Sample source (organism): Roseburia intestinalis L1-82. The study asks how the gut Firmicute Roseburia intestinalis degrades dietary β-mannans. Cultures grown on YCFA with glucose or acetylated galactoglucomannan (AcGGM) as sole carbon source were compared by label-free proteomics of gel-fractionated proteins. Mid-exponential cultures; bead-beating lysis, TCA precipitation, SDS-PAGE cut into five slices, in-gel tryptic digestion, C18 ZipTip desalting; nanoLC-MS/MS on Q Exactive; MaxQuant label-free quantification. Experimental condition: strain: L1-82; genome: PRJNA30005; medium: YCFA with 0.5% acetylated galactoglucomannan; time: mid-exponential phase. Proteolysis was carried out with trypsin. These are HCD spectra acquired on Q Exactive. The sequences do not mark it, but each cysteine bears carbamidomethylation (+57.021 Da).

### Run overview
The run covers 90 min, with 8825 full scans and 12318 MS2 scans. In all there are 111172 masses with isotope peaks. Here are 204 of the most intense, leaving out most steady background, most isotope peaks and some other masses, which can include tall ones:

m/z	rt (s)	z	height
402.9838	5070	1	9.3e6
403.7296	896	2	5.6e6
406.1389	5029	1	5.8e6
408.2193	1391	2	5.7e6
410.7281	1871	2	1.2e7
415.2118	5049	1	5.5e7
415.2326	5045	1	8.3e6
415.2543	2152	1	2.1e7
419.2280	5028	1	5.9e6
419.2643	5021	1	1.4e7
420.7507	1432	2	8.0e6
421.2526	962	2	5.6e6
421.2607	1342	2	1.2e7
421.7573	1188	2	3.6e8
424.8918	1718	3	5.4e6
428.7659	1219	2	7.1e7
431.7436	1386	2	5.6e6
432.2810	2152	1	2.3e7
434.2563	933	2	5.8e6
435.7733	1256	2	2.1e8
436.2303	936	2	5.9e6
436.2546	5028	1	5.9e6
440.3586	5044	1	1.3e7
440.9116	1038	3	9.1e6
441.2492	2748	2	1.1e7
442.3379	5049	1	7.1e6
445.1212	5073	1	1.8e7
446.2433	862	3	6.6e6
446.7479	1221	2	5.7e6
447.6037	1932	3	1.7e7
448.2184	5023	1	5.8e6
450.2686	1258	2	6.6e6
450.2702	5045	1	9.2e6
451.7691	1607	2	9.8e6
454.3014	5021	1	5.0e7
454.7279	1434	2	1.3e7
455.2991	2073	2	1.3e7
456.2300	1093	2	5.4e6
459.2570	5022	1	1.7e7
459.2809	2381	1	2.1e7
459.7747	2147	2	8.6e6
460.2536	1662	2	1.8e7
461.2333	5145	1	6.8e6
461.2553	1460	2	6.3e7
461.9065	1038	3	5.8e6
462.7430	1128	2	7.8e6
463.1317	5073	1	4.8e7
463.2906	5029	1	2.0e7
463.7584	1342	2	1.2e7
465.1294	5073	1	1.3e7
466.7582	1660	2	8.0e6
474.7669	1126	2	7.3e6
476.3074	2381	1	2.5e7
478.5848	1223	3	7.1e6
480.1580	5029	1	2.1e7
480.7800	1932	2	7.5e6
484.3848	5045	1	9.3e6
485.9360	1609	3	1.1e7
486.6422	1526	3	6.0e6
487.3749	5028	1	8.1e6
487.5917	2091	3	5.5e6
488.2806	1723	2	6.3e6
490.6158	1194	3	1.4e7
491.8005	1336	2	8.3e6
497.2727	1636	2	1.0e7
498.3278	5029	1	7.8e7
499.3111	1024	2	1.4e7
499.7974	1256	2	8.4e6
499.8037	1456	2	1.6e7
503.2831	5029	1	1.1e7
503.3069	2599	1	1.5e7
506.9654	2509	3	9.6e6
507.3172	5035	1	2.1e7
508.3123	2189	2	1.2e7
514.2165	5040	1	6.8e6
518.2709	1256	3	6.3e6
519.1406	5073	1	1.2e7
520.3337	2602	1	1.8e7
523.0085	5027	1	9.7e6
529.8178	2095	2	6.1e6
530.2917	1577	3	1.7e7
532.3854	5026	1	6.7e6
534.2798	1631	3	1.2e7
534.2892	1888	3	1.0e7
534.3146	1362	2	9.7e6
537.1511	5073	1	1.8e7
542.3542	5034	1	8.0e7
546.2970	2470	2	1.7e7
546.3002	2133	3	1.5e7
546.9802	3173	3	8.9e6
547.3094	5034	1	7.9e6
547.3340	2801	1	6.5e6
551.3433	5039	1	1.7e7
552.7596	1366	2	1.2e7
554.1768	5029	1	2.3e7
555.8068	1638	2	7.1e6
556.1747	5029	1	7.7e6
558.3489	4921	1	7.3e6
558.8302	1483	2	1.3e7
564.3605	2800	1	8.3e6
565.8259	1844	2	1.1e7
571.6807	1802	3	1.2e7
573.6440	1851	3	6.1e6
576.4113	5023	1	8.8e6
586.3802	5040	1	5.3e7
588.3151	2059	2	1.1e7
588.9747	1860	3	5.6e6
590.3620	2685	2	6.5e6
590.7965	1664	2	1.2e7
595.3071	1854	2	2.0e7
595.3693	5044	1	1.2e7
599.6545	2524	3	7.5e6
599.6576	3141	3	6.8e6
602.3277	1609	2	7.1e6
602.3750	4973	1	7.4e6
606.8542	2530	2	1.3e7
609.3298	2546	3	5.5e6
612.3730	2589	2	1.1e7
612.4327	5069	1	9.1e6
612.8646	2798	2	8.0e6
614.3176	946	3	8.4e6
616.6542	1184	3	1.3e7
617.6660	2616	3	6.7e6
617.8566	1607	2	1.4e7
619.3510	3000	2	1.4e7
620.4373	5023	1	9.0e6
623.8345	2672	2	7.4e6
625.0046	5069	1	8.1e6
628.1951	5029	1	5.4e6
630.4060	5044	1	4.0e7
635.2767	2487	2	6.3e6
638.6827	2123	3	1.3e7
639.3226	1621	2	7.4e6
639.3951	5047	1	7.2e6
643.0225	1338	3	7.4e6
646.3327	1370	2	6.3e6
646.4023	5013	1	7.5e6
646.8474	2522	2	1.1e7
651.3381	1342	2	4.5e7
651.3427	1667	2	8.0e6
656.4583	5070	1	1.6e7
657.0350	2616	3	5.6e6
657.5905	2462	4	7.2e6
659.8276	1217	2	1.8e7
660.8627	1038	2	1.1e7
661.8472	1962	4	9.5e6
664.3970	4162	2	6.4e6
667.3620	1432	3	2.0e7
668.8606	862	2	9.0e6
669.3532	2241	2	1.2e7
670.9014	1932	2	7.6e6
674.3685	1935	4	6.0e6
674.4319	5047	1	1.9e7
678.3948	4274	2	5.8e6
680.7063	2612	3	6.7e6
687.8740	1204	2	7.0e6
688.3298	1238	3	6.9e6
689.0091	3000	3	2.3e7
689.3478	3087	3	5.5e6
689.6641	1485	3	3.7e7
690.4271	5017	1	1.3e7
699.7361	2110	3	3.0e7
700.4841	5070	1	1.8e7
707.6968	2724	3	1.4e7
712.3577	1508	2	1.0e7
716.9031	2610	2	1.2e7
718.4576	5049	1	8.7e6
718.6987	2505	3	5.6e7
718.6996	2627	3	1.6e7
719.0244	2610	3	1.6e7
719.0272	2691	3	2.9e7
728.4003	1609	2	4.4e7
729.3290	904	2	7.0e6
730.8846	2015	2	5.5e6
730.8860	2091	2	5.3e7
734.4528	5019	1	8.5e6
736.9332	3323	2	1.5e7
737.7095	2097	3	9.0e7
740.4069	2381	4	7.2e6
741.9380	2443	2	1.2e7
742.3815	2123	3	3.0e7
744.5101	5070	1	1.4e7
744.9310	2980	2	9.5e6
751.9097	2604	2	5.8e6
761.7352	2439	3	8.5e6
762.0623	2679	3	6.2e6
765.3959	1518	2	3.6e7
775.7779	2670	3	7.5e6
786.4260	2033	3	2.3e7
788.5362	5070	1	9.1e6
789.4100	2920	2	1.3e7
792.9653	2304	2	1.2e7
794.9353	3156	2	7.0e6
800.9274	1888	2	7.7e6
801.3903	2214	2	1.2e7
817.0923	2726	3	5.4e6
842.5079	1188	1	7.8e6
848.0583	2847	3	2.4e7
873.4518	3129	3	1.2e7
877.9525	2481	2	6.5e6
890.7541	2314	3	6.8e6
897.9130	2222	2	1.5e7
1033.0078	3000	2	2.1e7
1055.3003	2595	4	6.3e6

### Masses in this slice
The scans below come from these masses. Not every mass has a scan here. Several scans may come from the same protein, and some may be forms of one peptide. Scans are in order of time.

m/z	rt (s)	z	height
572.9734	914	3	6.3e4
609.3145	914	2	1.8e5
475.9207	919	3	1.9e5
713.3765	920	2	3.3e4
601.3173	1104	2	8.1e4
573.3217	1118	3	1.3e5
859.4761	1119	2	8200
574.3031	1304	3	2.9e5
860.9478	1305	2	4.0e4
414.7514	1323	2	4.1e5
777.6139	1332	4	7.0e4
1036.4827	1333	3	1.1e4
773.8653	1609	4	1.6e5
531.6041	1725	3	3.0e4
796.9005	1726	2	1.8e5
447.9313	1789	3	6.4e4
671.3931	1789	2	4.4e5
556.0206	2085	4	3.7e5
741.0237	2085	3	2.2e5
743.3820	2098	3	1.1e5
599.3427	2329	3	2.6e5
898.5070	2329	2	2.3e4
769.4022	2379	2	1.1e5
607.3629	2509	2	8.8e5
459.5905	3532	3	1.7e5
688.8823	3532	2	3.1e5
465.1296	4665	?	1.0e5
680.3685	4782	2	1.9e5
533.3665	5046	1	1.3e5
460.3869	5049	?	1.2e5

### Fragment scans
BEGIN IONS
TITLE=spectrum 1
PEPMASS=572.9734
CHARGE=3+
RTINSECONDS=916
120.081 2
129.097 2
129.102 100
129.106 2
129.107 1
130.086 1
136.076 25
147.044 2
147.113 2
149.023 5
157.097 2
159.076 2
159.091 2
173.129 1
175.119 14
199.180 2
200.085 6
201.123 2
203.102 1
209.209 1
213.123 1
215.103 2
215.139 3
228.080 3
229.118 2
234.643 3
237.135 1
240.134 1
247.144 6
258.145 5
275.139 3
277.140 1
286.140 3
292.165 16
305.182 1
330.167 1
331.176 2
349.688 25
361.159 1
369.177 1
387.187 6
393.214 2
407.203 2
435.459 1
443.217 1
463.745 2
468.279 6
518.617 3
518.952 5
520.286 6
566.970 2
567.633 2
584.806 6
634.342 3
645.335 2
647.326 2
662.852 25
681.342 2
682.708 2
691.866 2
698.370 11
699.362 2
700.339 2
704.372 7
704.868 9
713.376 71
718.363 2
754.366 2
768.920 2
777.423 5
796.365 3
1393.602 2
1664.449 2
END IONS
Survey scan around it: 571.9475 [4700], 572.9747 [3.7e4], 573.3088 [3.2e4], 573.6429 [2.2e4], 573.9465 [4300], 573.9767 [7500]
Putative peptide: YKTGVELIDTEHRR
Confidence in the match: almost certain, 99%
Alternatives: nothing close
Annotation:
m/z 175.12: y(1)
m/z 468.28: y(3)
m/z 234.64: y(3)++
m/z 698.37: y(5)
m/z 349.69: y(5)++
m/z 407.20: y(6)++
m/z 463.75: y(7)++
m/z 520.29: y(8)++
m/z 584.81: y(9)++
m/z 634.34: y(10)++
m/z 662.85: y(11)++
m/z 713.38: y(12)++
m/z 777.42: y(13)++
m/z 518.62: y(13)+++
m/z 292.17: b(2)
m/z 393.21: b(3)
m/z 681.34: y(5)-NH3
m/z 796.37: y(6)-NH3
m/z 704.37: y(12)-H2O++
m/z 704.87: y(12)-NH3++
m/z 275.14: b(2)-NH3
m/z 566.97: precursor-H2O+++
m/z 129.10: int(GV-CO)
m/z 157.10: int(GV)
m/z 159.08: int(TG)
m/z 201.12: int(VE-CO)
m/z 229.12: int(VE)
m/z 240.13: int(TGV-H2O)
m/z 258.15: int(TGV)
m/z 286.14: int(GVE)
m/z 330.17: int(IDT)
m/z 387.19: int(TGVE)
m/z 136.08: imm Y
m/z 518.95: y(13)+++ isotope

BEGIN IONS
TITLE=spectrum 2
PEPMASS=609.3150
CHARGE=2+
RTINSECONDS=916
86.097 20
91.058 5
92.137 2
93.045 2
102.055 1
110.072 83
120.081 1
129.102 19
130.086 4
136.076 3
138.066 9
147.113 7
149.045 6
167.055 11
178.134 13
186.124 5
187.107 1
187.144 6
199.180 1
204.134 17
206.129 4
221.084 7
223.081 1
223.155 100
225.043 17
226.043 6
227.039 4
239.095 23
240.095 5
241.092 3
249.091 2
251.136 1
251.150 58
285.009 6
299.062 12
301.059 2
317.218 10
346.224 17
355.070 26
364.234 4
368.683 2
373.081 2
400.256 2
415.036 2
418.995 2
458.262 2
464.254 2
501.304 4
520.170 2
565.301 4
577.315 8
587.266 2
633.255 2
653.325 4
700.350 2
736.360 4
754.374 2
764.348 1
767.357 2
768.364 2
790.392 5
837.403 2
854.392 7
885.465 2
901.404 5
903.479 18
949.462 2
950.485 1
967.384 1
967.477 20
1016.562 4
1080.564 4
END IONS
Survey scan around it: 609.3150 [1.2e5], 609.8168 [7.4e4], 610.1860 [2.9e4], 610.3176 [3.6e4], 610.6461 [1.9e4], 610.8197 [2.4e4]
Putative peptide: HILSSDTM(+15.99)IGK
Confidence in the match: almost certain, 99%
Alternatives: nothing close
Annotation:
m/z 147.11: y(1)
m/z 204.13: y(2)
m/z 317.22: y(3)
m/z 464.25: y(4)
m/z 565.30: y(5)
m/z 767.36: y(7)
m/z 854.39: y(8)
m/z 967.48: y(9)
m/z 1080.56: y(10)
m/z 251.15: b(2)
m/z 364.23: b(3)
m/z 653.33: b(6)
m/z 754.37: b(7)
m/z 901.40: b(8)
m/z 129.10: y(1)-H2O
m/z 130.09: y(1)-NH3
m/z 186.12: y(2)-H2O
m/z 187.11: y(2)-NH3
m/z 400.26: y(4)-CH4SO
m/z 501.30: y(5)-CH4SO
m/z 790.39: y(8)-CH4SO
m/z 903.48: y(9)-CH4SO
m/z 949.46: y(9)-H2O
m/z 1016.56: y(10)-CH4SO
m/z 346.22: b(3)-H2O
m/z 736.36: b(7)-H2O
m/z 368.68: b(7)-H2O++
m/z 223.16: a(2)
m/z 577.32: precursor-CH4SO++
m/z 249.09: int(TM(+15.99))
m/z 86.10: imm L/I
m/z 110.07: imm H

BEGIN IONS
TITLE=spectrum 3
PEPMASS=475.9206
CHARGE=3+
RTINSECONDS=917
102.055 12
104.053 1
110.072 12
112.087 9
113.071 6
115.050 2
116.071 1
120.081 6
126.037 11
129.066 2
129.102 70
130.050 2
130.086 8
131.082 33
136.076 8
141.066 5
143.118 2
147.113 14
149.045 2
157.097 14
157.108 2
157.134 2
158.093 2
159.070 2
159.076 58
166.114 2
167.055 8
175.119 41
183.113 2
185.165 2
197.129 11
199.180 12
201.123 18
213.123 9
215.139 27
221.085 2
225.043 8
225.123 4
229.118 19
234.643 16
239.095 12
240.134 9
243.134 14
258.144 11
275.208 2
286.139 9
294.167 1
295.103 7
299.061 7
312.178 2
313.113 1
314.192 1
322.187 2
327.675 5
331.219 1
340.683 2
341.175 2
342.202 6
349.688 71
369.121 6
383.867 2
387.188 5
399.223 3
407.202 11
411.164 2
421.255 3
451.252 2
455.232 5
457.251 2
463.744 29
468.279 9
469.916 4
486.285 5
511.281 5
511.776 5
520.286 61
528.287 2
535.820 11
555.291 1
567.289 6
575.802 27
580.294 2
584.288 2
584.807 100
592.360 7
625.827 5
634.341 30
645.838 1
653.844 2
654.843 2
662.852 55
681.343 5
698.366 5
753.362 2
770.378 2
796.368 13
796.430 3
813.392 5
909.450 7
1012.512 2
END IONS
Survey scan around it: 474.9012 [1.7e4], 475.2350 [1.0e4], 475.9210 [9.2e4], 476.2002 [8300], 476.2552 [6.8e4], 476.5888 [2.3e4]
Against scan 1, this peptide measures about 291.16 Da lighter. Shared peaks include that scan's y(5), y(5)++, y(6)++, y(7)++, y(8)++, y(9)++, y(10)++ and y(11)++.
Putative peptide: TGVELIDTEHRR
Confidence in the match: almost certain, 99%
Alternatives: nothing close
Annotation:
m/z 175.12: y(1)
m/z 331.22: y(2)
m/z 166.11: y(2)++
m/z 468.28: y(3)
m/z 234.64: y(3)++
m/z 698.37: y(5)
m/z 349.69: y(5)++
m/z 813.39: y(6)
m/z 407.20: y(6)++
m/z 463.74: y(7)++
m/z 520.29: y(8)++
m/z 584.81: y(9)++
m/z 634.34: y(10)++
m/z 662.85: y(11)++
m/z 159.08: b(2)
m/z 258.14: b(3)
m/z 387.19: b(4)
m/z 157.11: y(1)-H2O
m/z 158.09: y(1)-NH3
m/z 314.19: y(2)-NH3
m/z 451.25: y(3)-NH3
m/z 580.29: y(4)-NH3
m/z 681.34: y(5)-NH3
m/z 340.68: y(5)-H2O++
m/z 341.18: y(5)-NH3++
m/z 796.37: y(6)-NH3
m/z 909.45: y(7)-NH3
m/z 455.23: y(7)-NH3++
m/z 511.28: y(8)-H2O++
m/z 511.78: y(8)-NH3++
m/z 575.80: y(9)-H2O++
m/z 625.83: y(10)-NH3++
m/z 653.84: y(11)-H2O++
m/z 141.07: b(2)-H2O
m/z 240.13: b(3)-H2O
m/z 131.08: a(2)
m/z 469.92: precursor-H2O+++
m/z 129.10: int(GV-CO)
m/z 157.10: int(GV)
m/z 201.12: int(VE-CO)
m/z 215.14: int(EL-CO)
m/z 225.12: int(EL-H2O)
m/z 229.12: int(VE)
m/z 243.13: int(EL)
m/z 286.14: int(GVE)
m/z 294.17: int(HR)
m/z 342.20: int(VEL)
m/z 399.22: int(GVEL)
m/z 102.06: imm E
m/z 110.07: imm H
m/z 112.09: imm R-NH3

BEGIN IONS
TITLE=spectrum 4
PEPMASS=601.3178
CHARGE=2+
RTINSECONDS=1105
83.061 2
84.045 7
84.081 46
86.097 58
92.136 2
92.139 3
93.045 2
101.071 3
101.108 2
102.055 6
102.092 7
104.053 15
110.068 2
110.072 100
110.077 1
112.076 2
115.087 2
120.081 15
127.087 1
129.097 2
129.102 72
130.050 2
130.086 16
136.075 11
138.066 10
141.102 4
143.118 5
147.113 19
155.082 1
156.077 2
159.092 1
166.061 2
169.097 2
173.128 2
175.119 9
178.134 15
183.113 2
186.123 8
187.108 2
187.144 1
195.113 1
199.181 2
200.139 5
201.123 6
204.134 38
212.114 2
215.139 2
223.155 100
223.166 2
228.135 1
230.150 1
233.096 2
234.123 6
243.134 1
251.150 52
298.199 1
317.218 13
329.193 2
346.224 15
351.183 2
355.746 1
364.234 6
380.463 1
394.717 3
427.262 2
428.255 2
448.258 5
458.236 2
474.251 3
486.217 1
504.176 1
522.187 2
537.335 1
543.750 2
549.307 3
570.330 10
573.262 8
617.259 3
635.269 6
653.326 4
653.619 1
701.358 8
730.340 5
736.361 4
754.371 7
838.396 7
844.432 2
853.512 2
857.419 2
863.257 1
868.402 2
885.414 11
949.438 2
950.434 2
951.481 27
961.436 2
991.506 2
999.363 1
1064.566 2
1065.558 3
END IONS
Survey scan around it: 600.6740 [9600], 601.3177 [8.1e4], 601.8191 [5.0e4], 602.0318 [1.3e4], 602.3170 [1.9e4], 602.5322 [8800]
Against scan 2, the neutral mass is about 15.99 Da lighter. The peaks in common include scan 2's b(2), b(3), b(6), b(7), y(1), y(2) and y(3). Shifted by that mass: that scan's b(8) to 885.41, y(4) to 448.26, y(5) to 549.31, y(8) to 838.40, y(9) to 951.48.
Putative peptide: HILSSDTMIGK
Confidence in the match: almost certain, 99%
Alternatives: nothing close
Annotation:
m/z 147.11: y(1)
m/z 204.13: y(2)
m/z 317.22: y(3)
m/z 448.26: y(4)
m/z 549.31: y(5)
m/z 838.40: y(8)
m/z 951.48: y(9)
m/z 1064.57: y(10)
m/z 251.15: b(2)
m/z 364.23: b(3)
m/z 653.33: b(6)
m/z 754.37: b(7)
m/z 885.41: b(8)
m/z 129.10: y(1)-H2O
m/z 130.09: y(1)-NH3
m/z 186.12: y(2)-H2O
m/z 187.11: y(2)-NH3
m/z 346.22: b(3)-H2O
m/z 736.36: b(7)-H2O
m/z 223.16: a(2)
m/z 857.42: a(8)
m/z 173.13: int(LS-CO)
m/z 183.11: int(LS-H2O)
m/z 201.12: int(LS)
m/z 233.10: int(TM)
m/z 84.08: imm K-NH3
m/z 86.10: imm L/I
m/z 101.11: imm K
m/z 104.05: imm M
m/z 110.07: imm H

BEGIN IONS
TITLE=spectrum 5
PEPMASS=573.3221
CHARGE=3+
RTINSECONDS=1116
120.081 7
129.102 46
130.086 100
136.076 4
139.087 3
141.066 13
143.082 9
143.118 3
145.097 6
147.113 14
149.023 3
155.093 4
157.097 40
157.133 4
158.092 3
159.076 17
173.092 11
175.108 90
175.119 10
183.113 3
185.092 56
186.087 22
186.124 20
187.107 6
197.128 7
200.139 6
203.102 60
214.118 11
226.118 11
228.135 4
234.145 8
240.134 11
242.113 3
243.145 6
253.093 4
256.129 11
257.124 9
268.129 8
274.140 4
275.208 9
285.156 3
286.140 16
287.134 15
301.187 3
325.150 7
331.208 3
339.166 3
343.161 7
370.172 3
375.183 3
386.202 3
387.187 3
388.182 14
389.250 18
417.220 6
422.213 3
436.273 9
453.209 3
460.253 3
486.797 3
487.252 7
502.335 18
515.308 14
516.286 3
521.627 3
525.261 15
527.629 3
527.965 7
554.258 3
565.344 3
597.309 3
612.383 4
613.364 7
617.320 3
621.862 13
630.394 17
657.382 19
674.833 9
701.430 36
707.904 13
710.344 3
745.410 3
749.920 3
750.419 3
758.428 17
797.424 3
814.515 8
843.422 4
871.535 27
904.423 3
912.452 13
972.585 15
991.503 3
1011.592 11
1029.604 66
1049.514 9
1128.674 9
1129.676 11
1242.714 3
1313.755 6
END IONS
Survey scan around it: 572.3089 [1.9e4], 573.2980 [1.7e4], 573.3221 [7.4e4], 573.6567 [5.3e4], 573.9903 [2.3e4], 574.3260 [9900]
Putative peptide: TTTTANVGTGLAQLNKK
Confidence in the match: almost certain, 99%
Alternatives: nothing close
Annotation:
m/z 147.11: y(1)
m/z 275.21: y(2)
m/z 389.25: y(3)
m/z 502.34: y(4)
m/z 630.39: y(5)
m/z 701.43: y(6)
m/z 814.52: y(7)
m/z 871.54: y(8)
m/z 436.27: y(8)++
m/z 972.59: y(9)
m/z 486.80: y(9)++
m/z 1029.60: y(10)
m/z 515.31: y(10)++
m/z 1128.67: y(11)
m/z 1242.71: y(12)
m/z 621.86: y(12)++
m/z 1313.76: y(13)
m/z 657.38: y(13)++
m/z 707.90: y(14)++
m/z 758.43: y(15)++
m/z 203.10: b(2)
m/z 129.10: y(1)-H2O
m/z 130.09: y(1)-NH3
m/z 613.36: y(5)-NH3
m/z 1011.59: y(10)-H2O
m/z 749.92: y(15)-NH3++
m/z 185.09: b(2)-H2O
m/z 286.14: b(3)-H2O
m/z 387.19: b(4)-H2O
m/z 175.11: a(2)
m/z 141.07: int(GT-H2O)
m/z 145.10: int(TA-CO)
m/z 157.10: int(VG)
m/z 158.09: int(AN-CO)
m/z 159.08: int(GT)
m/z 173.09: int(TA)
m/z 186.09: int(AN)
m/z 186.12: int(NV-CO)
m/z 200.14: int(LN-CO)
m/z 214.12: int(NV)
m/z 228.14: int(LN)
m/z 243.15: int(NK)
m/z 256.13: int(TTA-H2O)
m/z 274.14: int(TTA)
m/z 285.16: int(ANV)
m/z 287.13: int(TAN)
m/z 386.20: int(TANV)
m/z 388.18: int(TTAN)
m/z 750.42: y(15)-NH3++ isotope
m/z 1129.68: y(11) isotope

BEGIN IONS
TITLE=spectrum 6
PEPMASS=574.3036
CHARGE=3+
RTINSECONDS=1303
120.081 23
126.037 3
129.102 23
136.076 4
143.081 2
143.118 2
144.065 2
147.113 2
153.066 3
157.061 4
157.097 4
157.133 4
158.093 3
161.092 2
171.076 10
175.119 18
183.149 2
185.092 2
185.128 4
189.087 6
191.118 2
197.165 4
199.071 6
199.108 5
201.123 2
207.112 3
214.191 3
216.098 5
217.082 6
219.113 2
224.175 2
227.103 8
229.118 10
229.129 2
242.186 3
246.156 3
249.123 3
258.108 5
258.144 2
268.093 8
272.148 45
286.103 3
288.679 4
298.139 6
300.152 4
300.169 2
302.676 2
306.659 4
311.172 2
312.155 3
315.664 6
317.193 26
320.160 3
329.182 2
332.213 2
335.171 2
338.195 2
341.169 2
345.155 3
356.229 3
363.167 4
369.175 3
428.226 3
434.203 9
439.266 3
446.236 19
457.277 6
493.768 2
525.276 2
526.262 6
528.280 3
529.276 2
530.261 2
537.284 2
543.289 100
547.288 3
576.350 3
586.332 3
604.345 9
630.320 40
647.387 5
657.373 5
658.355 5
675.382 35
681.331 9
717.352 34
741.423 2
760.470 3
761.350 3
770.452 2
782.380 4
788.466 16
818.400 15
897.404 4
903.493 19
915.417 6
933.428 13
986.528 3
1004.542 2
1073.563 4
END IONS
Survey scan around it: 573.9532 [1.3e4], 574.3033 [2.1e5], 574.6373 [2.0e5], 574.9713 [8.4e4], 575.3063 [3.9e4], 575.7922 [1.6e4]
Putative peptide: KINTFALDTSSPEAAR
Confidence in the match: almost certain, 99%
Alternatives: nothing close
Annotation:
m/z 175.12: y(1)
m/z 246.16: y(2)
m/z 317.19: y(3)
m/z 446.24: y(4)
m/z 543.29: y(5)
m/z 272.15: y(5)++
m/z 630.32: y(6)
m/z 315.66: y(6)++
m/z 717.35: y(7)
m/z 818.40: y(8)
m/z 933.43: y(9)
m/z 242.19: b(2)
m/z 356.23: b(3)
m/z 457.28: b(4)
m/z 604.35: b(5)
m/z 302.68: b(5)++
m/z 675.38: b(6)
m/z 338.20: b(6)++
m/z 788.47: b(7)
m/z 903.49: b(8)
m/z 1004.54: b(9)
m/z 158.09: y(1)-NH3
m/z 229.13: y(2)-NH3
m/z 300.17: y(3)-NH3
m/z 428.23: y(4)-H2O
m/z 525.28: y(5)-H2O
m/z 526.26: y(5)-NH3
m/z 306.66: y(6)-H2O++
m/z 915.42: y(9)-H2O
m/z 224.18: b(2)-H2O
m/z 439.27: b(4)-H2O
m/z 586.33: b(5)-H2O
m/z 657.37: b(6)-H2O
m/z 658.36: b(6)-NH3
m/z 770.45: b(7)-H2O
m/z 986.53: b(9)-H2O
m/z 493.77: b(9)-H2O++
m/z 1073.56: b(10)-H2O
m/z 537.28: b(10)-H2O++
m/z 214.19: a(2)
m/z 576.35: a(5)
m/z 647.39: a(6)
m/z 760.47: a(7)
m/z 143.08: int(AA)
m/z 157.10: int(SP-CO)
m/z 157.13: int(AL-CO)
m/z 161.09: int(TS-CO)
m/z 171.08: int(TS-H2O)
m/z 185.09: int(SP)
m/z 185.13: int(AL)
m/z 189.09: int(TS)
m/z 191.12: int(FA-CO)
m/z 199.07: int(DT-H2O)
m/z 199.11: int(PE-CO)
m/z 201.12: int(LD-CO)
m/z 216.10: int(NT)
m/z 217.08: int(DT)
m/z 219.11: int(FA)
m/z 227.10: int(PE)
m/z 229.12: int(LD)
m/z 249.12: int(TF)
m/z 298.14: int(PEA)
m/z 311.17: int(INT-H2O)
m/z 320.16: int(TFA)
m/z 329.18: int(INT)
m/z 345.16: int(NTF-H2O)
m/z 363.17: int(NTF)
m/z 369.18: int(PEAA)
m/z 434.20: int(NTFA)
m/z 120.08: imm F

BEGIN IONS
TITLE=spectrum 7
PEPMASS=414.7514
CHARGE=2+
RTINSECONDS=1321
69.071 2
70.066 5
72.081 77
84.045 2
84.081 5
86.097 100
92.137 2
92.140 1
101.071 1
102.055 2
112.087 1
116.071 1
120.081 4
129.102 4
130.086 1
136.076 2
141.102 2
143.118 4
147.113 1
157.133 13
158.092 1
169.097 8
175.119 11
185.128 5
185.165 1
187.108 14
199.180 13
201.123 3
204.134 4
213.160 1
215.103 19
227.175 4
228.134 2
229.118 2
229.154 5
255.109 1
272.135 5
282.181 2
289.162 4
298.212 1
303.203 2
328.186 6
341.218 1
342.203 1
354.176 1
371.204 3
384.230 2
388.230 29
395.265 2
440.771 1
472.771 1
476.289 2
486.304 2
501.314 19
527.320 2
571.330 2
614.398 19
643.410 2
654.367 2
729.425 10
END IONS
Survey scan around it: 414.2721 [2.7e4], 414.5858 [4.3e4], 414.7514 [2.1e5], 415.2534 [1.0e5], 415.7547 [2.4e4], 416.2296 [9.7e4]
Putative peptide: VDLIVNR
Confidence in the match: almost certain, 99%
Alternatives: nothing close
Annotation:
m/z 175.12: y(1)
m/z 289.16: y(2)
m/z 388.23: y(3)
m/z 501.31: y(4)
m/z 614.40: y(5)
m/z 729.43: y(6)
m/z 215.10: b(2)
m/z 328.19: b(3)
m/z 158.09: y(1)-NH3
m/z 272.14: y(2)-NH3
m/z 371.20: y(3)-NH3
m/z 187.11: a(2)
m/z 185.17: int(IV-CO)
m/z 199.18: int(LI-CO)
m/z 201.12: int(DL-CO)
m/z 213.16: int(IV)
m/z 227.18: int(LI)
m/z 229.12: int(DL)
m/z 342.20: int(DLI)
m/z 72.08: imm V
m/z 86.10: imm L/I
m/z 112.09: imm R-NH3

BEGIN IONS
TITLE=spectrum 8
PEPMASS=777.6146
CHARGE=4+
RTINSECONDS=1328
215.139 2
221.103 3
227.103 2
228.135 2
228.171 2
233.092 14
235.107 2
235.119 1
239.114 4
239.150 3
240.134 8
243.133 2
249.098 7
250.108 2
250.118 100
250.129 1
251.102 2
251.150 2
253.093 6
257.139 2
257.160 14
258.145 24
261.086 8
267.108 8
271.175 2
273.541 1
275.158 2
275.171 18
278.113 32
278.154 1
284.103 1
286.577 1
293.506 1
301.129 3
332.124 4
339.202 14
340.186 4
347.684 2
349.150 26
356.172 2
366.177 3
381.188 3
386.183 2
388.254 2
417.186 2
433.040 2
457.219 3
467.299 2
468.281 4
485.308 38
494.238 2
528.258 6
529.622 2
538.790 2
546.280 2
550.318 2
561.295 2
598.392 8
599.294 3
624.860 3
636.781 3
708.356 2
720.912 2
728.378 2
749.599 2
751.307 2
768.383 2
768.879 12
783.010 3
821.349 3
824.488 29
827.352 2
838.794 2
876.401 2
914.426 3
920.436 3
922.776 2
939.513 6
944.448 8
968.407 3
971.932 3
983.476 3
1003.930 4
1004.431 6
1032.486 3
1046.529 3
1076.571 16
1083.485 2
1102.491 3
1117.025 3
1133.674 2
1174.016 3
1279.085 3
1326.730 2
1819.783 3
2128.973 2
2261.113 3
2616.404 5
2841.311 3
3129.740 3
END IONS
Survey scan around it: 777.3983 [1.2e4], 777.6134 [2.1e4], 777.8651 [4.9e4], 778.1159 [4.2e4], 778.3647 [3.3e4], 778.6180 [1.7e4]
Putative peptide: NYAATHFAHEEAYM(+15.99)EHIHDPELPIQK
Confidence in the match: almost certain, 99%
Alternatives: nothing close
Annotation:
m/z 275.17: y(2)
m/z 388.25: y(3)
m/z 485.31: y(4)
m/z 598.39: y(5)
m/z 824.49: y(7)
m/z 939.51: y(8)
m/z 1076.57: y(9)
m/z 538.79: y(9)++
m/z 728.38: y(12)++
m/z 983.48: y(16)++
m/z 920.44: y(23)+++
m/z 278.11: b(2)
m/z 349.15: b(3)
m/z 876.40: b(8)
m/z 257.16: y(2)-H2O
m/z 258.15: y(2)-NH3
m/z 467.30: y(4)-H2O
m/z 468.28: y(4)-NH3
m/z 261.09: b(2)-NH3
m/z 332.12: b(3)-NH3
m/z 250.12: a(2)
m/z 215.14: int(EL-CO)
m/z 221.10: int(TH-H2O)
m/z 227.10: int(PE)
m/z 235.11: int(YA)
m/z 239.11: int(TH)
m/z 243.13: int(EL)
m/z 249.10: int(HE-H2O)
m/z 251.15: int(HI)
m/z 253.09: int(HD)
m/z 267.11: int(HE)
m/z 339.20: int(PIQ)
m/z 340.19: int(PEL)
m/z 356.17: int(HFA)
m/z 366.18: int(IHD)
m/z 381.19: int(AATH)
m/z 386.18: int(THF)
m/z 457.22: int(ATHF)

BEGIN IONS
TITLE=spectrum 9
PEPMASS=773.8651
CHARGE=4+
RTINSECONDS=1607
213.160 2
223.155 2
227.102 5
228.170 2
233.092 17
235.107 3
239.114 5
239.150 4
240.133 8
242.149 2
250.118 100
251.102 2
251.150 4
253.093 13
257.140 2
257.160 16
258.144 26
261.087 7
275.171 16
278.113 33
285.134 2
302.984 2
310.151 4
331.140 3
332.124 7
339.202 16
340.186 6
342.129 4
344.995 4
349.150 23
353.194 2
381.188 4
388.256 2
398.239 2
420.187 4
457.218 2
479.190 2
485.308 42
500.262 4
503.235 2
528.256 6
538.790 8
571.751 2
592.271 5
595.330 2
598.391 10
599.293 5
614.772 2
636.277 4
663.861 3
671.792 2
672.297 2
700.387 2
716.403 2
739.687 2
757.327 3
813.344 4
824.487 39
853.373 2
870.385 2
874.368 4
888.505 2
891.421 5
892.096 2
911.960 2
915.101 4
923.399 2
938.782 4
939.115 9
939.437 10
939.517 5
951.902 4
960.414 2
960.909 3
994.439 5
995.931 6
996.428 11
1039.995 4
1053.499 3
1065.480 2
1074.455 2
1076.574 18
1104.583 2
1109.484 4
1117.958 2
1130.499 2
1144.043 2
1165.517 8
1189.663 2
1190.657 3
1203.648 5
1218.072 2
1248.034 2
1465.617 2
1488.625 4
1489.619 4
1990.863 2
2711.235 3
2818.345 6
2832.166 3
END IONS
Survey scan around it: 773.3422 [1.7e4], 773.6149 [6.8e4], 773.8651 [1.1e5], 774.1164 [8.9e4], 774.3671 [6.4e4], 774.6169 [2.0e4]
Putative peptide: NYAATHFAHEEAYMEHIHDPELPIQK with an M+1 precursor
Confidence in the match: almost certain, 99%
Alternatives: nothing close
Annotation:
m/z 275.17: y(2)
m/z 388.26: y(3)
m/z 485.31: y(4)
m/z 598.39: y(5)
m/z 824.49: y(7)
m/z 939.52: y(8)
m/z 1076.57: y(9)
m/z 538.79: y(9)++
m/z 1189.66: y(10)
m/z 595.33: y(10)++
m/z 663.86: y(11)++
m/z 1040.00: y(17)++
m/z 1144.04: y(19)++
m/z 891.42: y(22)+++
m/z 915.10: y(23)+++
m/z 938.78: y(24)+++
m/z 278.11: b(2)
m/z 349.15: b(3)
m/z 420.19: b(4)
m/z 571.75: b(10)++
m/z 636.28: b(11)++
m/z 671.79: b(12)++
m/z 951.90: b(16)++
m/z 257.16: y(2)-H2O
m/z 258.14: y(2)-NH3
m/z 261.09: b(2)-NH3
m/z 331.14: b(3)-H2O
m/z 332.12: b(3)-NH3
m/z 996.43: b(9)-NH3
m/z 1488.63: b(13)-NH3
m/z 874.37: b(15)-H2O++
m/z 250.12: a(2)
m/z 223.16: int(HI-CO)
m/z 227.10: int(PE)
m/z 235.11: int(YA)
m/z 239.11: int(TH)
m/z 242.15: int(IQ)
m/z 251.15: int(HI)
m/z 253.09: int(HD)
m/z 257.14: int(HF-CO)
m/z 285.13: int(HF)
m/z 310.15: int(ATH)
m/z 339.20: int(PIQ)
m/z 340.19: int(PEL)
m/z 342.13: int(DPE)
m/z 381.19: int(AATH)
m/z 457.22: int(ATHF)
m/z 479.19: int(HDPE)
m/z 503.24: int(HIHD)
m/z 672.30: b(12)++ isotope
m/z 939.12: y(24)+++ isotope
m/z 1190.66: y(10) isotope
m/z 1489.62: b(13)-NH3 isotope

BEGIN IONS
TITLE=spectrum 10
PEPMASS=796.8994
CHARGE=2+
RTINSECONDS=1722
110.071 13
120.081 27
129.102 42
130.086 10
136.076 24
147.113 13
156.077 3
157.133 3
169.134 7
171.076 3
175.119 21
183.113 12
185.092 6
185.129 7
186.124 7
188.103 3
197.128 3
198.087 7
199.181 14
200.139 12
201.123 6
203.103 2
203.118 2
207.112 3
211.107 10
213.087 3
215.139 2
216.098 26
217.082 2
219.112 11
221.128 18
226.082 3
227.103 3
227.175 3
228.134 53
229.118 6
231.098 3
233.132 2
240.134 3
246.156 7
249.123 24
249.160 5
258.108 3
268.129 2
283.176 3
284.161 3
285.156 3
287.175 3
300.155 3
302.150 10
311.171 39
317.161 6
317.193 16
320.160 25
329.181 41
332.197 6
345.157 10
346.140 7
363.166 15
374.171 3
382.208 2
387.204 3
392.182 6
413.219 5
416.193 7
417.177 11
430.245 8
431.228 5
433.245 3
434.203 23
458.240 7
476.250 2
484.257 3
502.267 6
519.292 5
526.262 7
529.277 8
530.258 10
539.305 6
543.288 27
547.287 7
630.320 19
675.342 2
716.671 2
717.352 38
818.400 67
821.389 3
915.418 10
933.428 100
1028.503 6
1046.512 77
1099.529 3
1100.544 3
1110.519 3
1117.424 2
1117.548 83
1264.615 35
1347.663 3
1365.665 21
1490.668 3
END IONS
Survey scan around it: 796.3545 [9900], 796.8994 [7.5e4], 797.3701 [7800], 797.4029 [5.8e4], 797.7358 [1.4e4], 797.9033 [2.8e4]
Compared with scan 6, the neutral mass is about 128.10 Da lighter. Recurring here: that scan's y(1), y(2), y(3), y(5), y(6), y(7), y(8) and y(9). Shifted by that mass: that scan's b(4) to 329.18 (b(3) here), b(5) to 476.25 (b(4) here), b(6) to 547.29 (b(5) here).
Putative peptide: INTFALDTSSPEAAR
Confidence in the match: almost certain, 99%
Alternatives: nothing close
Annotation:
m/z 175.12: y(1)
m/z 246.16: y(2)
m/z 317.19: y(3)
m/z 543.29: y(5)
m/z 630.32: y(6)
m/z 717.35: y(7)
m/z 818.40: y(8)
m/z 933.43: y(9)
m/z 1046.51: y(10)
m/z 1117.55: y(11)
m/z 1264.62: y(12)
m/z 1365.67: y(13)
m/z 228.13: b(2)
m/z 329.18: b(3)
m/z 476.25: b(4)
m/z 547.29: b(5)
m/z 526.26: y(5)-NH3
m/z 915.42: y(9)-H2O
m/z 1028.50: y(10)-H2O
m/z 1099.53: y(11)-H2O
m/z 211.11: b(2)-NH3
m/z 311.17: b(3)-H2O
m/z 458.24: b(4)-H2O
m/z 529.28: b(5)-H2O
m/z 530.26: b(5)-NH3
m/z 200.14: a(2)
m/z 519.29: a(5)
m/z 157.13: int(AL-CO)
m/z 185.09: int(SP)
m/z 185.13: int(AL)
m/z 188.10: int(NT-CO)
m/z 198.09: int(NT-H2O)
m/z 201.12: int(LD-CO)
m/z 216.10: int(NT)
m/z 217.08: int(DT)
m/z 219.11: int(FA)
m/z 221.13: int(TF-CO)
m/z 227.10: int(PE)
m/z 229.12: int(LD)
m/z 249.12: int(TF)
m/z 300.16: int(ALD)
m/z 302.15: int(TFA-H2O)
m/z 320.16: int(TFA)
m/z 332.20: int(FAL)
m/z 345.16: int(NTF-H2O)
m/z 363.17: int(NTF)
m/z 433.25: int(TFAL)
m/z 434.20: int(NTFA)
m/z 120.08: imm F

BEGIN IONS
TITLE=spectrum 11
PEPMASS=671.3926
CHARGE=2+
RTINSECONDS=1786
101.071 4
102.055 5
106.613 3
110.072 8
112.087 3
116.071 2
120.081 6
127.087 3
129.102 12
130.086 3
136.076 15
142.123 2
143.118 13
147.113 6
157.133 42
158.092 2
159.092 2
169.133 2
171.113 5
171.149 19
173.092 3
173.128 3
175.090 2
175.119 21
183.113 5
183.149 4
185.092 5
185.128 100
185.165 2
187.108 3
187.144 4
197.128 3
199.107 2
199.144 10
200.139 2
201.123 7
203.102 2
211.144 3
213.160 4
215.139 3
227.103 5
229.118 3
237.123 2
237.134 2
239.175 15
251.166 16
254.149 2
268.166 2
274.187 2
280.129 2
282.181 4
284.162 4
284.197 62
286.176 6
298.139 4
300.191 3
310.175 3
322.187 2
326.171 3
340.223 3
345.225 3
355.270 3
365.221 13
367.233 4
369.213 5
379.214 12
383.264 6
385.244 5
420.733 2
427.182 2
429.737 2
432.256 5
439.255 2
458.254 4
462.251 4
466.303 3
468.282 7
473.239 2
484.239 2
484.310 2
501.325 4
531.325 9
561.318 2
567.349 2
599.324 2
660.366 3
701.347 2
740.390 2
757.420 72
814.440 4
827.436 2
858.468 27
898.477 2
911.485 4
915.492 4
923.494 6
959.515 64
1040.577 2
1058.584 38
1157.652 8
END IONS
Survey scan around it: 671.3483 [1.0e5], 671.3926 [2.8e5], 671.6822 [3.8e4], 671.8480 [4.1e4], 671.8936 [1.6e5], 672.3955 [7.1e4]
Putative peptide: ALVVTTPEVSAVR
Confidence in the match: almost certain, 99%
Alternatives: nothing close
Annotation:
m/z 175.12: y(1)
m/z 274.19: y(2)
m/z 345.23: y(3)
m/z 432.26: y(4)
m/z 531.33: y(5)
m/z 660.37: y(6)
m/z 757.42: y(7)
m/z 379.21: y(7)++
m/z 858.47: y(8)
m/z 429.74: y(8)++
m/z 959.52: y(9)
m/z 1058.58: y(10)
m/z 1157.65: y(11)
m/z 185.13: b(2)
m/z 284.20: b(3)
m/z 383.26: b(4)
m/z 484.31: b(5)
m/z 158.09: y(1)-NH3
m/z 740.39: y(7)-NH3
m/z 420.73: y(8)-H2O++
m/z 1040.58: y(10)-H2O
m/z 466.30: b(5)-H2O
m/z 567.35: b(6)-H2O
m/z 157.13: a(2)
m/z 355.27: a(4)
m/z 143.12: int(AV-CO)
m/z 171.11: int(AV)
m/z 171.15: int(VV-CO)
m/z 173.13: int(VT-CO)
m/z 183.11: int(VT-H2O)
m/z 185.09: int(TT-H2O)
m/z 185.17: int(LV-CO)
m/z 187.11: int(VS)
m/z 199.11: int(TP)
m/z 199.14: int(VV)
m/z 201.12: int(VT)
m/z 203.10: int(TT)
m/z 213.16: int(LV)
m/z 227.10: int(PE)
m/z 229.12: int(EV)
m/z 282.18: int(VVT-H2O)
m/z 300.19: int(VVT)
m/z 326.17: int(PEV)
m/z 484.24: int(PEVSA)
m/z 102.06: imm E
m/z 112.09: imm R-NH3
Likely also present: LTVYHEQTQPLIDYYK [z=3] - y(1) 147.11, b(2) 215.14, y(2) 310.18, y(3) 473.24, y(5) 701.35, y(6) 814.44, y(7) 911.49

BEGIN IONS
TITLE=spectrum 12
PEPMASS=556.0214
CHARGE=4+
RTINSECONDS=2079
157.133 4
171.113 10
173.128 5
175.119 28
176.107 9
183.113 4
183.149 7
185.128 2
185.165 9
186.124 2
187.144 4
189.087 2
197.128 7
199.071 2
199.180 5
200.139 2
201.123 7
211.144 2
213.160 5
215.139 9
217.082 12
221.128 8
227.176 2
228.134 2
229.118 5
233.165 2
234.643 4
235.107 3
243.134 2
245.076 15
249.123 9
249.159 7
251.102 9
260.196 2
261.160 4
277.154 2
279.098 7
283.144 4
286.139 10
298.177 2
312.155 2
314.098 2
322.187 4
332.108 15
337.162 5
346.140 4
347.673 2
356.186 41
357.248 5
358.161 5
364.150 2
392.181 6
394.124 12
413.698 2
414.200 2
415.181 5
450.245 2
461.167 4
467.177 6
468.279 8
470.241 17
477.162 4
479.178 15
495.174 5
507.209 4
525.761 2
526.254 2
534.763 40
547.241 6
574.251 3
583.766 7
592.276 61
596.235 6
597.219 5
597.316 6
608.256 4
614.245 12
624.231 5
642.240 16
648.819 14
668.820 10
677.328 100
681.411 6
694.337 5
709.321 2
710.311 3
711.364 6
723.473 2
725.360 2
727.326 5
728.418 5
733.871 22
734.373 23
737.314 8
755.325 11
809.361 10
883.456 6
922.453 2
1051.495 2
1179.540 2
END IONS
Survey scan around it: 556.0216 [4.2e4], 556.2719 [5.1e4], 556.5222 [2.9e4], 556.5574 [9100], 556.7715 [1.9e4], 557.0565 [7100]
Putative peptide: FTDDYLIGIDEIDNEHRR
Confidence in the match: almost certain, 99%
Alternatives: nothing close
Annotation:
m/z 175.12: y(1)
m/z 468.28: y(3)
m/z 234.64: y(3)++
m/z 597.32: y(4)
m/z 711.36: y(5)
m/z 356.19: y(5)++
m/z 413.70: y(6)++
m/z 470.24: y(7)++
m/z 534.76: y(8)++
m/z 592.28: y(9)++
m/z 648.82: y(10)++
m/z 677.33: y(11)++
m/z 733.87: y(12)++
m/z 249.12: b(2)
m/z 364.15: b(3)
m/z 479.18: b(4)
m/z 642.24: b(5)
m/z 755.33: b(6)
m/z 694.34: y(5)-NH3
m/z 347.67: y(5)-NH3++
m/z 809.36: y(6)-NH3
m/z 922.45: y(7)-NH3
m/z 1051.50: y(8)-NH3
m/z 525.76: y(8)-H2O++
m/z 526.25: y(8)-NH3++
m/z 583.77: y(9)-NH3++
m/z 668.82: y(11)-NH3++
m/z 725.36: y(12)-NH3++
m/z 346.14: b(3)-H2O
m/z 461.17: b(4)-H2O
m/z 624.23: b(5)-H2O
m/z 737.31: b(6)-H2O
m/z 221.13: a(2)
m/z 614.25: a(5)
m/z 727.33: a(6)
m/z 171.11: int(IG)
m/z 189.09: int(TD-CO)
m/z 199.07: int(TD-H2O)
m/z 199.18: int(LI-CO)
m/z 201.12: int(ID-CO)
m/z 215.14: int(EI-CO)
m/z 217.08: int(TD)
m/z 227.18: int(LI)
m/z 229.12: int(ID)
m/z 243.13: int(EI)
m/z 245.08: int(DE)
m/z 249.16: int(YL-CO)
m/z 251.10: int(DY-CO)
m/z 277.15: int(YL)
m/z 279.10: int(DY)
m/z 286.14: int(GID)
m/z 314.10: int(TDD-H2O)
m/z 332.11: int(TDD)
m/z 358.16: int(IDE)
m/z 392.18: int(DYL)
m/z 394.12: int(DDY)
m/z 415.18: int(GIDE)
m/z 495.17: int(TDDY)
m/z 507.21: int(DDYL)
m/z 734.37: y(12)++ isotope

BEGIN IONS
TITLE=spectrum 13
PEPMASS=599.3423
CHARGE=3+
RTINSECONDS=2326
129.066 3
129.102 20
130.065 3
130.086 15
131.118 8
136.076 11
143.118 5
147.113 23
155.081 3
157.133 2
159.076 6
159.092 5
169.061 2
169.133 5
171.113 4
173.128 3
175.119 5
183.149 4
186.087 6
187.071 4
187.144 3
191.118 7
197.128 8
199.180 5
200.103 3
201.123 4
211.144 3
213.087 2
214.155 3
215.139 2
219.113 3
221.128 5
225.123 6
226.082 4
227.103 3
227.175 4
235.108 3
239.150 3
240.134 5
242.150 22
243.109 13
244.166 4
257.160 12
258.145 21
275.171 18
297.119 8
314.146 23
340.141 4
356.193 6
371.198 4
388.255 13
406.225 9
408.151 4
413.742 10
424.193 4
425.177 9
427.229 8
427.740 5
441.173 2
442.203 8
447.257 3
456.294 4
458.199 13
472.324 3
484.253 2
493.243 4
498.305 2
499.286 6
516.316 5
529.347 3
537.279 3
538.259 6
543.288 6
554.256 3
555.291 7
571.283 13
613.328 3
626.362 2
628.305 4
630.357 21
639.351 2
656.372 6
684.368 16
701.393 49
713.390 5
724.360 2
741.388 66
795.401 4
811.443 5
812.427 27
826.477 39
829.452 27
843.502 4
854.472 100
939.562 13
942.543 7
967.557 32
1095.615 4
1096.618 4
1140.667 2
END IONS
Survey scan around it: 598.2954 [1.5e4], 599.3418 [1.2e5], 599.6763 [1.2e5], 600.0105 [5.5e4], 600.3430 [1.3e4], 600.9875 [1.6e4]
Putative peptide: DADRIIGLLQANQIQK
Confidence in the match: almost certain, 99%
Alternatives: nothing close
Annotation:
m/z 147.11: y(1)
m/z 275.17: y(2)
m/z 388.26: y(3)
m/z 516.32: y(4)
m/z 630.36: y(5)
m/z 701.39: y(6)
m/z 829.45: y(7)
m/z 942.54: y(8)
m/z 187.07: b(2)
m/z 458.20: b(4)
m/z 571.28: b(5)
m/z 684.37: b(6)
m/z 741.39: b(7)
m/z 371.20: b(7)++
m/z 854.47: b(8)
m/z 427.74: b(8)++
m/z 967.56: b(9)
m/z 1095.62: b(10)
m/z 129.10: y(1)-H2O
m/z 130.09: y(1)-NH3
m/z 257.16: y(2)-H2O
m/z 258.15: y(2)-NH3
m/z 498.31: y(4)-H2O
m/z 499.29: y(4)-NH3
m/z 613.33: y(5)-NH3
m/z 812.43: y(7)-NH3
m/z 169.06: b(2)-H2O
m/z 441.17: b(4)-NH3
m/z 554.26: b(5)-NH3
m/z 724.36: b(7)-NH3
m/z 159.08: a(2)
m/z 543.29: a(5)
m/z 656.37: a(6)
m/z 713.39: a(7)
m/z 826.48: a(8)
m/z 939.56: a(9)
m/z 143.12: int(IG-CO)
m/z 171.11: int(IG)
m/z 186.09: int(AN)
m/z 199.18: int(II-CO)
m/z 200.10: int(QA)
m/z 214.16: int(LQ-CO)
m/z 227.18: int(II)
m/z 242.15: int(LQ)
m/z 243.11: int(NQ)
m/z 314.15: int(QAN)
m/z 356.19: int(NQI)
m/z 427.23: int(LQAN)
m/z 442.20: int(QANQ)
m/z 484.25: int(NQIQ)
m/z 1096.62: b(10) isotope

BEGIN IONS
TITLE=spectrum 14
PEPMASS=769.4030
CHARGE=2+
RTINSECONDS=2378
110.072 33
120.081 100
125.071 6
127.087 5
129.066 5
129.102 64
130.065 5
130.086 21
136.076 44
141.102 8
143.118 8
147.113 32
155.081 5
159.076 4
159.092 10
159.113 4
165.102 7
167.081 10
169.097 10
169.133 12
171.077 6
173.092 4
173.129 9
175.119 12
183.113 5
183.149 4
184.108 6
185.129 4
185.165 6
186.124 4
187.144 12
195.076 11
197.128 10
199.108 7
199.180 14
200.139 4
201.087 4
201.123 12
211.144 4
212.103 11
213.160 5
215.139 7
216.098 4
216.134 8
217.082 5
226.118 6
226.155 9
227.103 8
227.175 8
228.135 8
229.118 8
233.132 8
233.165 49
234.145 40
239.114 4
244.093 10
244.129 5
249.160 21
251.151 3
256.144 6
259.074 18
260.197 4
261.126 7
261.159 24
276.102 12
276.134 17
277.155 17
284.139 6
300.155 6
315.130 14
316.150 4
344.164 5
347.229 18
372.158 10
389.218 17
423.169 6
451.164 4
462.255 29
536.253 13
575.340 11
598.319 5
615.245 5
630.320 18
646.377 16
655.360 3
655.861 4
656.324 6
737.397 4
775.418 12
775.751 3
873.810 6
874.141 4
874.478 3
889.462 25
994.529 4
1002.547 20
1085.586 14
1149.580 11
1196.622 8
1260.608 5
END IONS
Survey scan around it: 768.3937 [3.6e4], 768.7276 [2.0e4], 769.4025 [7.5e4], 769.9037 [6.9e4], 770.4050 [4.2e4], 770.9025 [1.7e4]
Putative peptide: LFQM(+15.99)INEAIDLSK
Confidence in the match: almost certain, 99%
Alternatives: nothing close
Annotation:
m/z 147.11: y(1)
m/z 234.15: y(2)
m/z 347.23: y(3)
m/z 462.26: y(4)
m/z 575.34: y(5)
m/z 646.38: y(6)
m/z 775.42: y(7)
m/z 889.46: y(8)
m/z 1002.55: y(9)
m/z 1149.58: y(10)
m/z 261.16: b(2)
m/z 389.22: b(3)
m/z 536.25: b(4)
m/z 129.10: y(1)-H2O
m/z 130.09: y(1)-NH3
m/z 216.13: y(2)-H2O
m/z 1085.59: y(10)-CH4SO
m/z 1260.61: y(11)-NH3
m/z 630.32: y(11)-H2O++
m/z 233.17: a(2)
m/z 737.40: precursor-CH4SO++
m/z 300.16: int(AID)
m/z 315.13: int(NEA)
m/z 316.15: int(DLS)
m/z 423.17: int(FQM(+15.99))
m/z 120.08: imm F

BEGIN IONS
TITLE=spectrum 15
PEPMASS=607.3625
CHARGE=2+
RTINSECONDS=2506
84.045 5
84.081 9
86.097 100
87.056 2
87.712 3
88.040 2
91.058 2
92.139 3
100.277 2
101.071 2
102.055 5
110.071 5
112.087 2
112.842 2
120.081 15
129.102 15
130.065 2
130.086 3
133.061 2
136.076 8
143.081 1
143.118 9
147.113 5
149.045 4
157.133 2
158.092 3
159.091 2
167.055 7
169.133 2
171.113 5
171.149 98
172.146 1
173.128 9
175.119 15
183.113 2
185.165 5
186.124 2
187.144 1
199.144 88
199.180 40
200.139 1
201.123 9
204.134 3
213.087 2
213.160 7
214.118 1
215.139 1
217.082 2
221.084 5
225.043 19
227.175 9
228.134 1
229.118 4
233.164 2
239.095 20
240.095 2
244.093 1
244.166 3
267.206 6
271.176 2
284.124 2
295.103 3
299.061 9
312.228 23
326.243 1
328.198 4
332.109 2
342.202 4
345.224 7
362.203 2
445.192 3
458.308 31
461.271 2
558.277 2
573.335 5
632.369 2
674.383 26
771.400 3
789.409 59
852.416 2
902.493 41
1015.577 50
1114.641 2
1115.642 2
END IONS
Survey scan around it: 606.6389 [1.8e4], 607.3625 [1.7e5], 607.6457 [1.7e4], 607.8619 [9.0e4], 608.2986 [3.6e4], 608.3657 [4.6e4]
Putative peptide: VVLIDTDIGLR
Confidence in the match: almost certain, 99%
Alternatives: nothing close
Annotation:
m/z 175.12: y(1)
m/z 345.22: y(3)
m/z 458.31: y(4)
m/z 573.34: y(5)
m/z 674.38: y(6)
m/z 789.41: y(7)
m/z 902.49: y(8)
m/z 1015.58: y(9)
m/z 1114.64: y(10)
m/z 199.14: b(2)
m/z 312.23: b(3)
m/z 158.09: y(1)-NH3
m/z 271.18: y(2)-NH3
m/z 328.20: y(3)-NH3
m/z 771.40: y(7)-H2O
m/z 171.15: a(2)
m/z 143.12: int(IG-CO)
m/z 171.11: int(IG)
m/z 185.17: int(VL-CO)
m/z 199.18: int(LI-CO)
m/z 201.12: int(ID-CO)
m/z 213.16: int(VL)
m/z 217.08: int(DT)
m/z 227.18: int(LI)
m/z 229.12: int(ID)
m/z 326.24: int(VLI)
m/z 332.11: int(DTD)
m/z 342.20: int(LID)
m/z 445.19: int(IDTD)
m/z 86.10: imm L/I
m/z 88.04: imm D
m/z 112.09: imm R-NH3
m/z 1115.64: y(10) isotope

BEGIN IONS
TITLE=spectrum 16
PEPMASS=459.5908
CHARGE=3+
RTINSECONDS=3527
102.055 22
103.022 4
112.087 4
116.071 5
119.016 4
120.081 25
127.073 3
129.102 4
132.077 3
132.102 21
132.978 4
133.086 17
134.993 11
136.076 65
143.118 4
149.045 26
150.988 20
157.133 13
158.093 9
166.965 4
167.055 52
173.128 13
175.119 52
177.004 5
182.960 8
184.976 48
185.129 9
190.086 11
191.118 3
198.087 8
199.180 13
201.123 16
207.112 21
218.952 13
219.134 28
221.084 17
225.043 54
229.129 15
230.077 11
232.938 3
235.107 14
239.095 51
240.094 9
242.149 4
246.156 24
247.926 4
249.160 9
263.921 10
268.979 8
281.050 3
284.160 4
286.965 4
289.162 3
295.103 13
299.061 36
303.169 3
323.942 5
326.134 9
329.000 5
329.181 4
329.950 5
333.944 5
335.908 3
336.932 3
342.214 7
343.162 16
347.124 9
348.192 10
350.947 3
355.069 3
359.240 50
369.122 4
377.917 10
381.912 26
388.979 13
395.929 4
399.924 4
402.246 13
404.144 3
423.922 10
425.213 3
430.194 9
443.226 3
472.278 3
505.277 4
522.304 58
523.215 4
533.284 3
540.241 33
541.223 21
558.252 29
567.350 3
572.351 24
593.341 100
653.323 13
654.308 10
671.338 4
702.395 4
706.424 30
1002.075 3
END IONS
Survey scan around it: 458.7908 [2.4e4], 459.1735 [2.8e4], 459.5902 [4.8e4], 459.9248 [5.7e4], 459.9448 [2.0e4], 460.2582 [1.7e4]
Putative peptide: QSLNDLLAYLAR
Confidence in the match: almost certain, 99%
Alternatives: nothing close
Annotation:
m/z 175.12: y(1)
m/z 246.16: y(2)
m/z 359.24: y(3)
m/z 522.30: y(4)
m/z 593.34: y(5)
m/z 706.42: y(6)
m/z 329.18: b(3)
m/z 443.23: b(4)
m/z 558.25: b(5)
m/z 671.34: b(6)
m/z 158.09: y(1)-NH3
m/z 229.13: y(2)-NH3
m/z 342.21: y(3)-NH3
m/z 505.28: y(4)-NH3
m/z 198.09: b(2)-H2O
m/z 425.21: b(4)-H2O
m/z 540.24: b(5)-H2O
m/z 541.22: b(5)-NH3
m/z 653.32: b(6)-H2O
m/z 654.31: b(6)-NH3
m/z 343.16: int(LND)
m/z 348.19: int(LAY)
m/z 430.19: int(SLND)
m/z 112.09: imm R-NH3
m/z 136.08: imm Y

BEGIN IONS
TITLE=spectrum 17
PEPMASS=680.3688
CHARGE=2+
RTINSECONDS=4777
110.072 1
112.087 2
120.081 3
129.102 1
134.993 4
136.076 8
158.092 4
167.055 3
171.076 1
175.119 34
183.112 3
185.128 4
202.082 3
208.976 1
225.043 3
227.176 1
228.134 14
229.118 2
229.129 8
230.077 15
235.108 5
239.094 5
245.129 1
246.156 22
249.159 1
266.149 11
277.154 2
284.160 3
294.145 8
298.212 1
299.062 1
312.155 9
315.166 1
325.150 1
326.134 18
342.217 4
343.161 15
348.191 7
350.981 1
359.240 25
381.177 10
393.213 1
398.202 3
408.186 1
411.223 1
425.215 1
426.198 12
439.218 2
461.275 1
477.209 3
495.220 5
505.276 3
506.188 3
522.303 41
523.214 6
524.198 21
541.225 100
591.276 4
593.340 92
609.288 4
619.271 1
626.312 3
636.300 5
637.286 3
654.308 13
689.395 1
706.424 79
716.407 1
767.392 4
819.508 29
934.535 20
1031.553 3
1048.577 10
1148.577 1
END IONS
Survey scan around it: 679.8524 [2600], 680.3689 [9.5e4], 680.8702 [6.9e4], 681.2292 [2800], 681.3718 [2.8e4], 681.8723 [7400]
Compared with scan 16, this peptide measures about 17.03 Da lighter. The peaks in common include that scan's y(1), y(2), y(3), y(4), y(5) and y(6). Shifted by that mass: that scan's b(3) to 312.16, b(4) to 426.20, b(5) to 541.23, b(6) to 654.31.
Putative peptide: (-17.03)-QSLNDLLAYLAR
Confidence in the match: almost certain, 99%
Alternatives: nothing close
Annotation:
m/z 175.12: y(1)
m/z 246.16: y(2)
m/z 359.24: y(3)
m/z 522.30: y(4)
m/z 593.34: y(5)
m/z 706.42: y(6)
m/z 819.51: y(7)
m/z 934.54: y(8)
m/z 1048.58: y(9)
m/z 312.16: b(3)
m/z 426.20: b(4)
m/z 541.23: b(5)
m/z 654.31: b(6)
m/z 767.39: b(7)
m/z 158.09: y(1)-NH3
m/z 229.13: y(2)-NH3
m/z 342.22: y(3)-NH3
m/z 505.28: y(4)-NH3
m/z 689.40: y(6)-NH3
m/z 1031.55: y(9)-NH3
m/z 294.15: b(3)-H2O
m/z 408.19: b(4)-H2O
m/z 523.21: b(5)-H2O
m/z 524.20: b(5)-NH3
m/z 636.30: b(6)-H2O
m/z 637.29: b(6)-NH3
m/z 171.08: a(2)
m/z 284.16: a(3)
m/z 398.20: a(4)
m/z 626.31: a(6)
m/z 185.13: int(LA)
m/z 202.08: int(ND-CO)
m/z 227.18: int(LL)
m/z 228.13: int(LN)
m/z 229.12: int(DL)
m/z 230.08: int(ND)
m/z 235.11: int(AY)
m/z 249.16: int(YL-CO)
m/z 277.15: int(YL)
m/z 298.21: int(LLA)
m/z 315.17: int(SLN)
m/z 343.16: int(LND)
m/z 348.19: int(LAY)
m/z 461.28: int(LLAY)
m/z 112.09: imm R-NH3
m/z 136.08: imm Y

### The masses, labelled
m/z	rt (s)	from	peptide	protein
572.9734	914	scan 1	YKTGVELIDTEHRR	Hemerythrin HHE cation binding domain protein (C7G822)
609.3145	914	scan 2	HILSSDTM(+15.99)IGK	Hemerythrin HHE cation binding domain protein (C7G822)
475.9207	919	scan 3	TGVELIDTEHRR	Hemerythrin HHE cation binding domain protein (C7G822)
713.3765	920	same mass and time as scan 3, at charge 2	TGVELIDTEHRR	Hemerythrin HHE cation binding domain protein (C7G822)
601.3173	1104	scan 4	HILSSDTMIGK	Hemerythrin HHE cation binding domain protein (C7G822)
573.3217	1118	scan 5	TTTTANVGTGLAQLNKK	Septum site-determining protein MinD (A0A173TWL1)
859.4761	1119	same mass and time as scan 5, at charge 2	TTTTANVGTGLAQLNKK	Septum site-determining protein MinD (A0A173TWL1)
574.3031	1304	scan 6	KINTFALDTSSPEAAR	Hemerythrin HHE cation binding domain protein (C7G822)
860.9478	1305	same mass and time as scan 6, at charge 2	KINTFALDTSSPEAAR	Hemerythrin HHE cation binding domain protein (C7G822)
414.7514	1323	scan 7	VDLIVNR	Septum site-determining protein MinD (A0A173TWL1)
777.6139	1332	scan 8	NYAATHFAHEEAYM(+15.99)EHIHDPELPIQK	Hemerythrin HHE cation binding domain protein (C7G822)
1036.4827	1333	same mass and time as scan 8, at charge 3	NYAATHFAHEEAYM(+15.99)EHIHDPELPIQK	Hemerythrin HHE cation binding domain protein (C7G822)
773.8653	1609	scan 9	NYAATHFAHEEAYMEHIHDPELPIQK with an M+1 precursor	Hemerythrin HHE cation binding domain protein (C7G822)
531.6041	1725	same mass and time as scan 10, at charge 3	INTFALDTSSPEAAR	Hemerythrin HHE cation binding domain protein (C7G822)
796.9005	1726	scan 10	INTFALDTSSPEAAR	Hemerythrin HHE cation binding domain protein (C7G822)
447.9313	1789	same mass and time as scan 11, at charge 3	ALVVTTPEVSAVR	Septum site-determining protein MinD (A0A173TWL1)
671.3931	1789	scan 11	ALVVTTPEVSAVR	Septum site-determining protein MinD (A0A173TWL1)
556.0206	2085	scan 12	FTDDYLIGIDEIDNEHRR	Hemerythrin HHE cation binding domain protein (C7G822)
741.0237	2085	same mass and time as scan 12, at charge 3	FTDDYLIGIDEIDNEHRR	Hemerythrin HHE cation binding domain protein (C7G822)
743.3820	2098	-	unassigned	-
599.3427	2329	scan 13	DADRIIGLLQANQIQK	Septum site-determining protein MinD (A0A173TWL1)
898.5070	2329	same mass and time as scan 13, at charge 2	DADRIIGLLQANQIQK	Septum site-determining protein MinD (A0A173TWL1)
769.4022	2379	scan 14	LFQM(+15.99)INEAIDLSK	Hemerythrin HHE cation binding domain protein (C7G822)
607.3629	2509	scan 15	VVLIDTDIGLR	Septum site-determining protein MinD (A0A173TWL1)
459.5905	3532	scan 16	QSLNDLLAYLAR	Hemerythrin HHE cation binding domain protein (C7G822)
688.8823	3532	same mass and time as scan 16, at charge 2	QSLNDLLAYLAR	Hemerythrin HHE cation binding domain protein (C7G822)
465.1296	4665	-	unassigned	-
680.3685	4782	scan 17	(-17.03)-QSLNDLLAYLAR	Hemerythrin HHE cation binding domain protein (C7G822)
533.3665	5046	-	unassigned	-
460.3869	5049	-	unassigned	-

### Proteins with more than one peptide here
- Scans 1, 2, 3, 4, 6, 8, 9, 10, 12, 14, 16 and 17: 9 peptides of Hemerythrin HHE cation binding domain protein (ROSINTL182_06046, C7G822). These scans cover residues 27-57, 75-100, 109-136, 141-151 and 169-182 of its 303 residues.
- Scans 5, 7, 11, 13 and 15: 5 peptides of Septum site-determining protein MinD (minD_2, A0A173TWL1). These scans cover residues 17-44 and 138-173 of its 263 residues.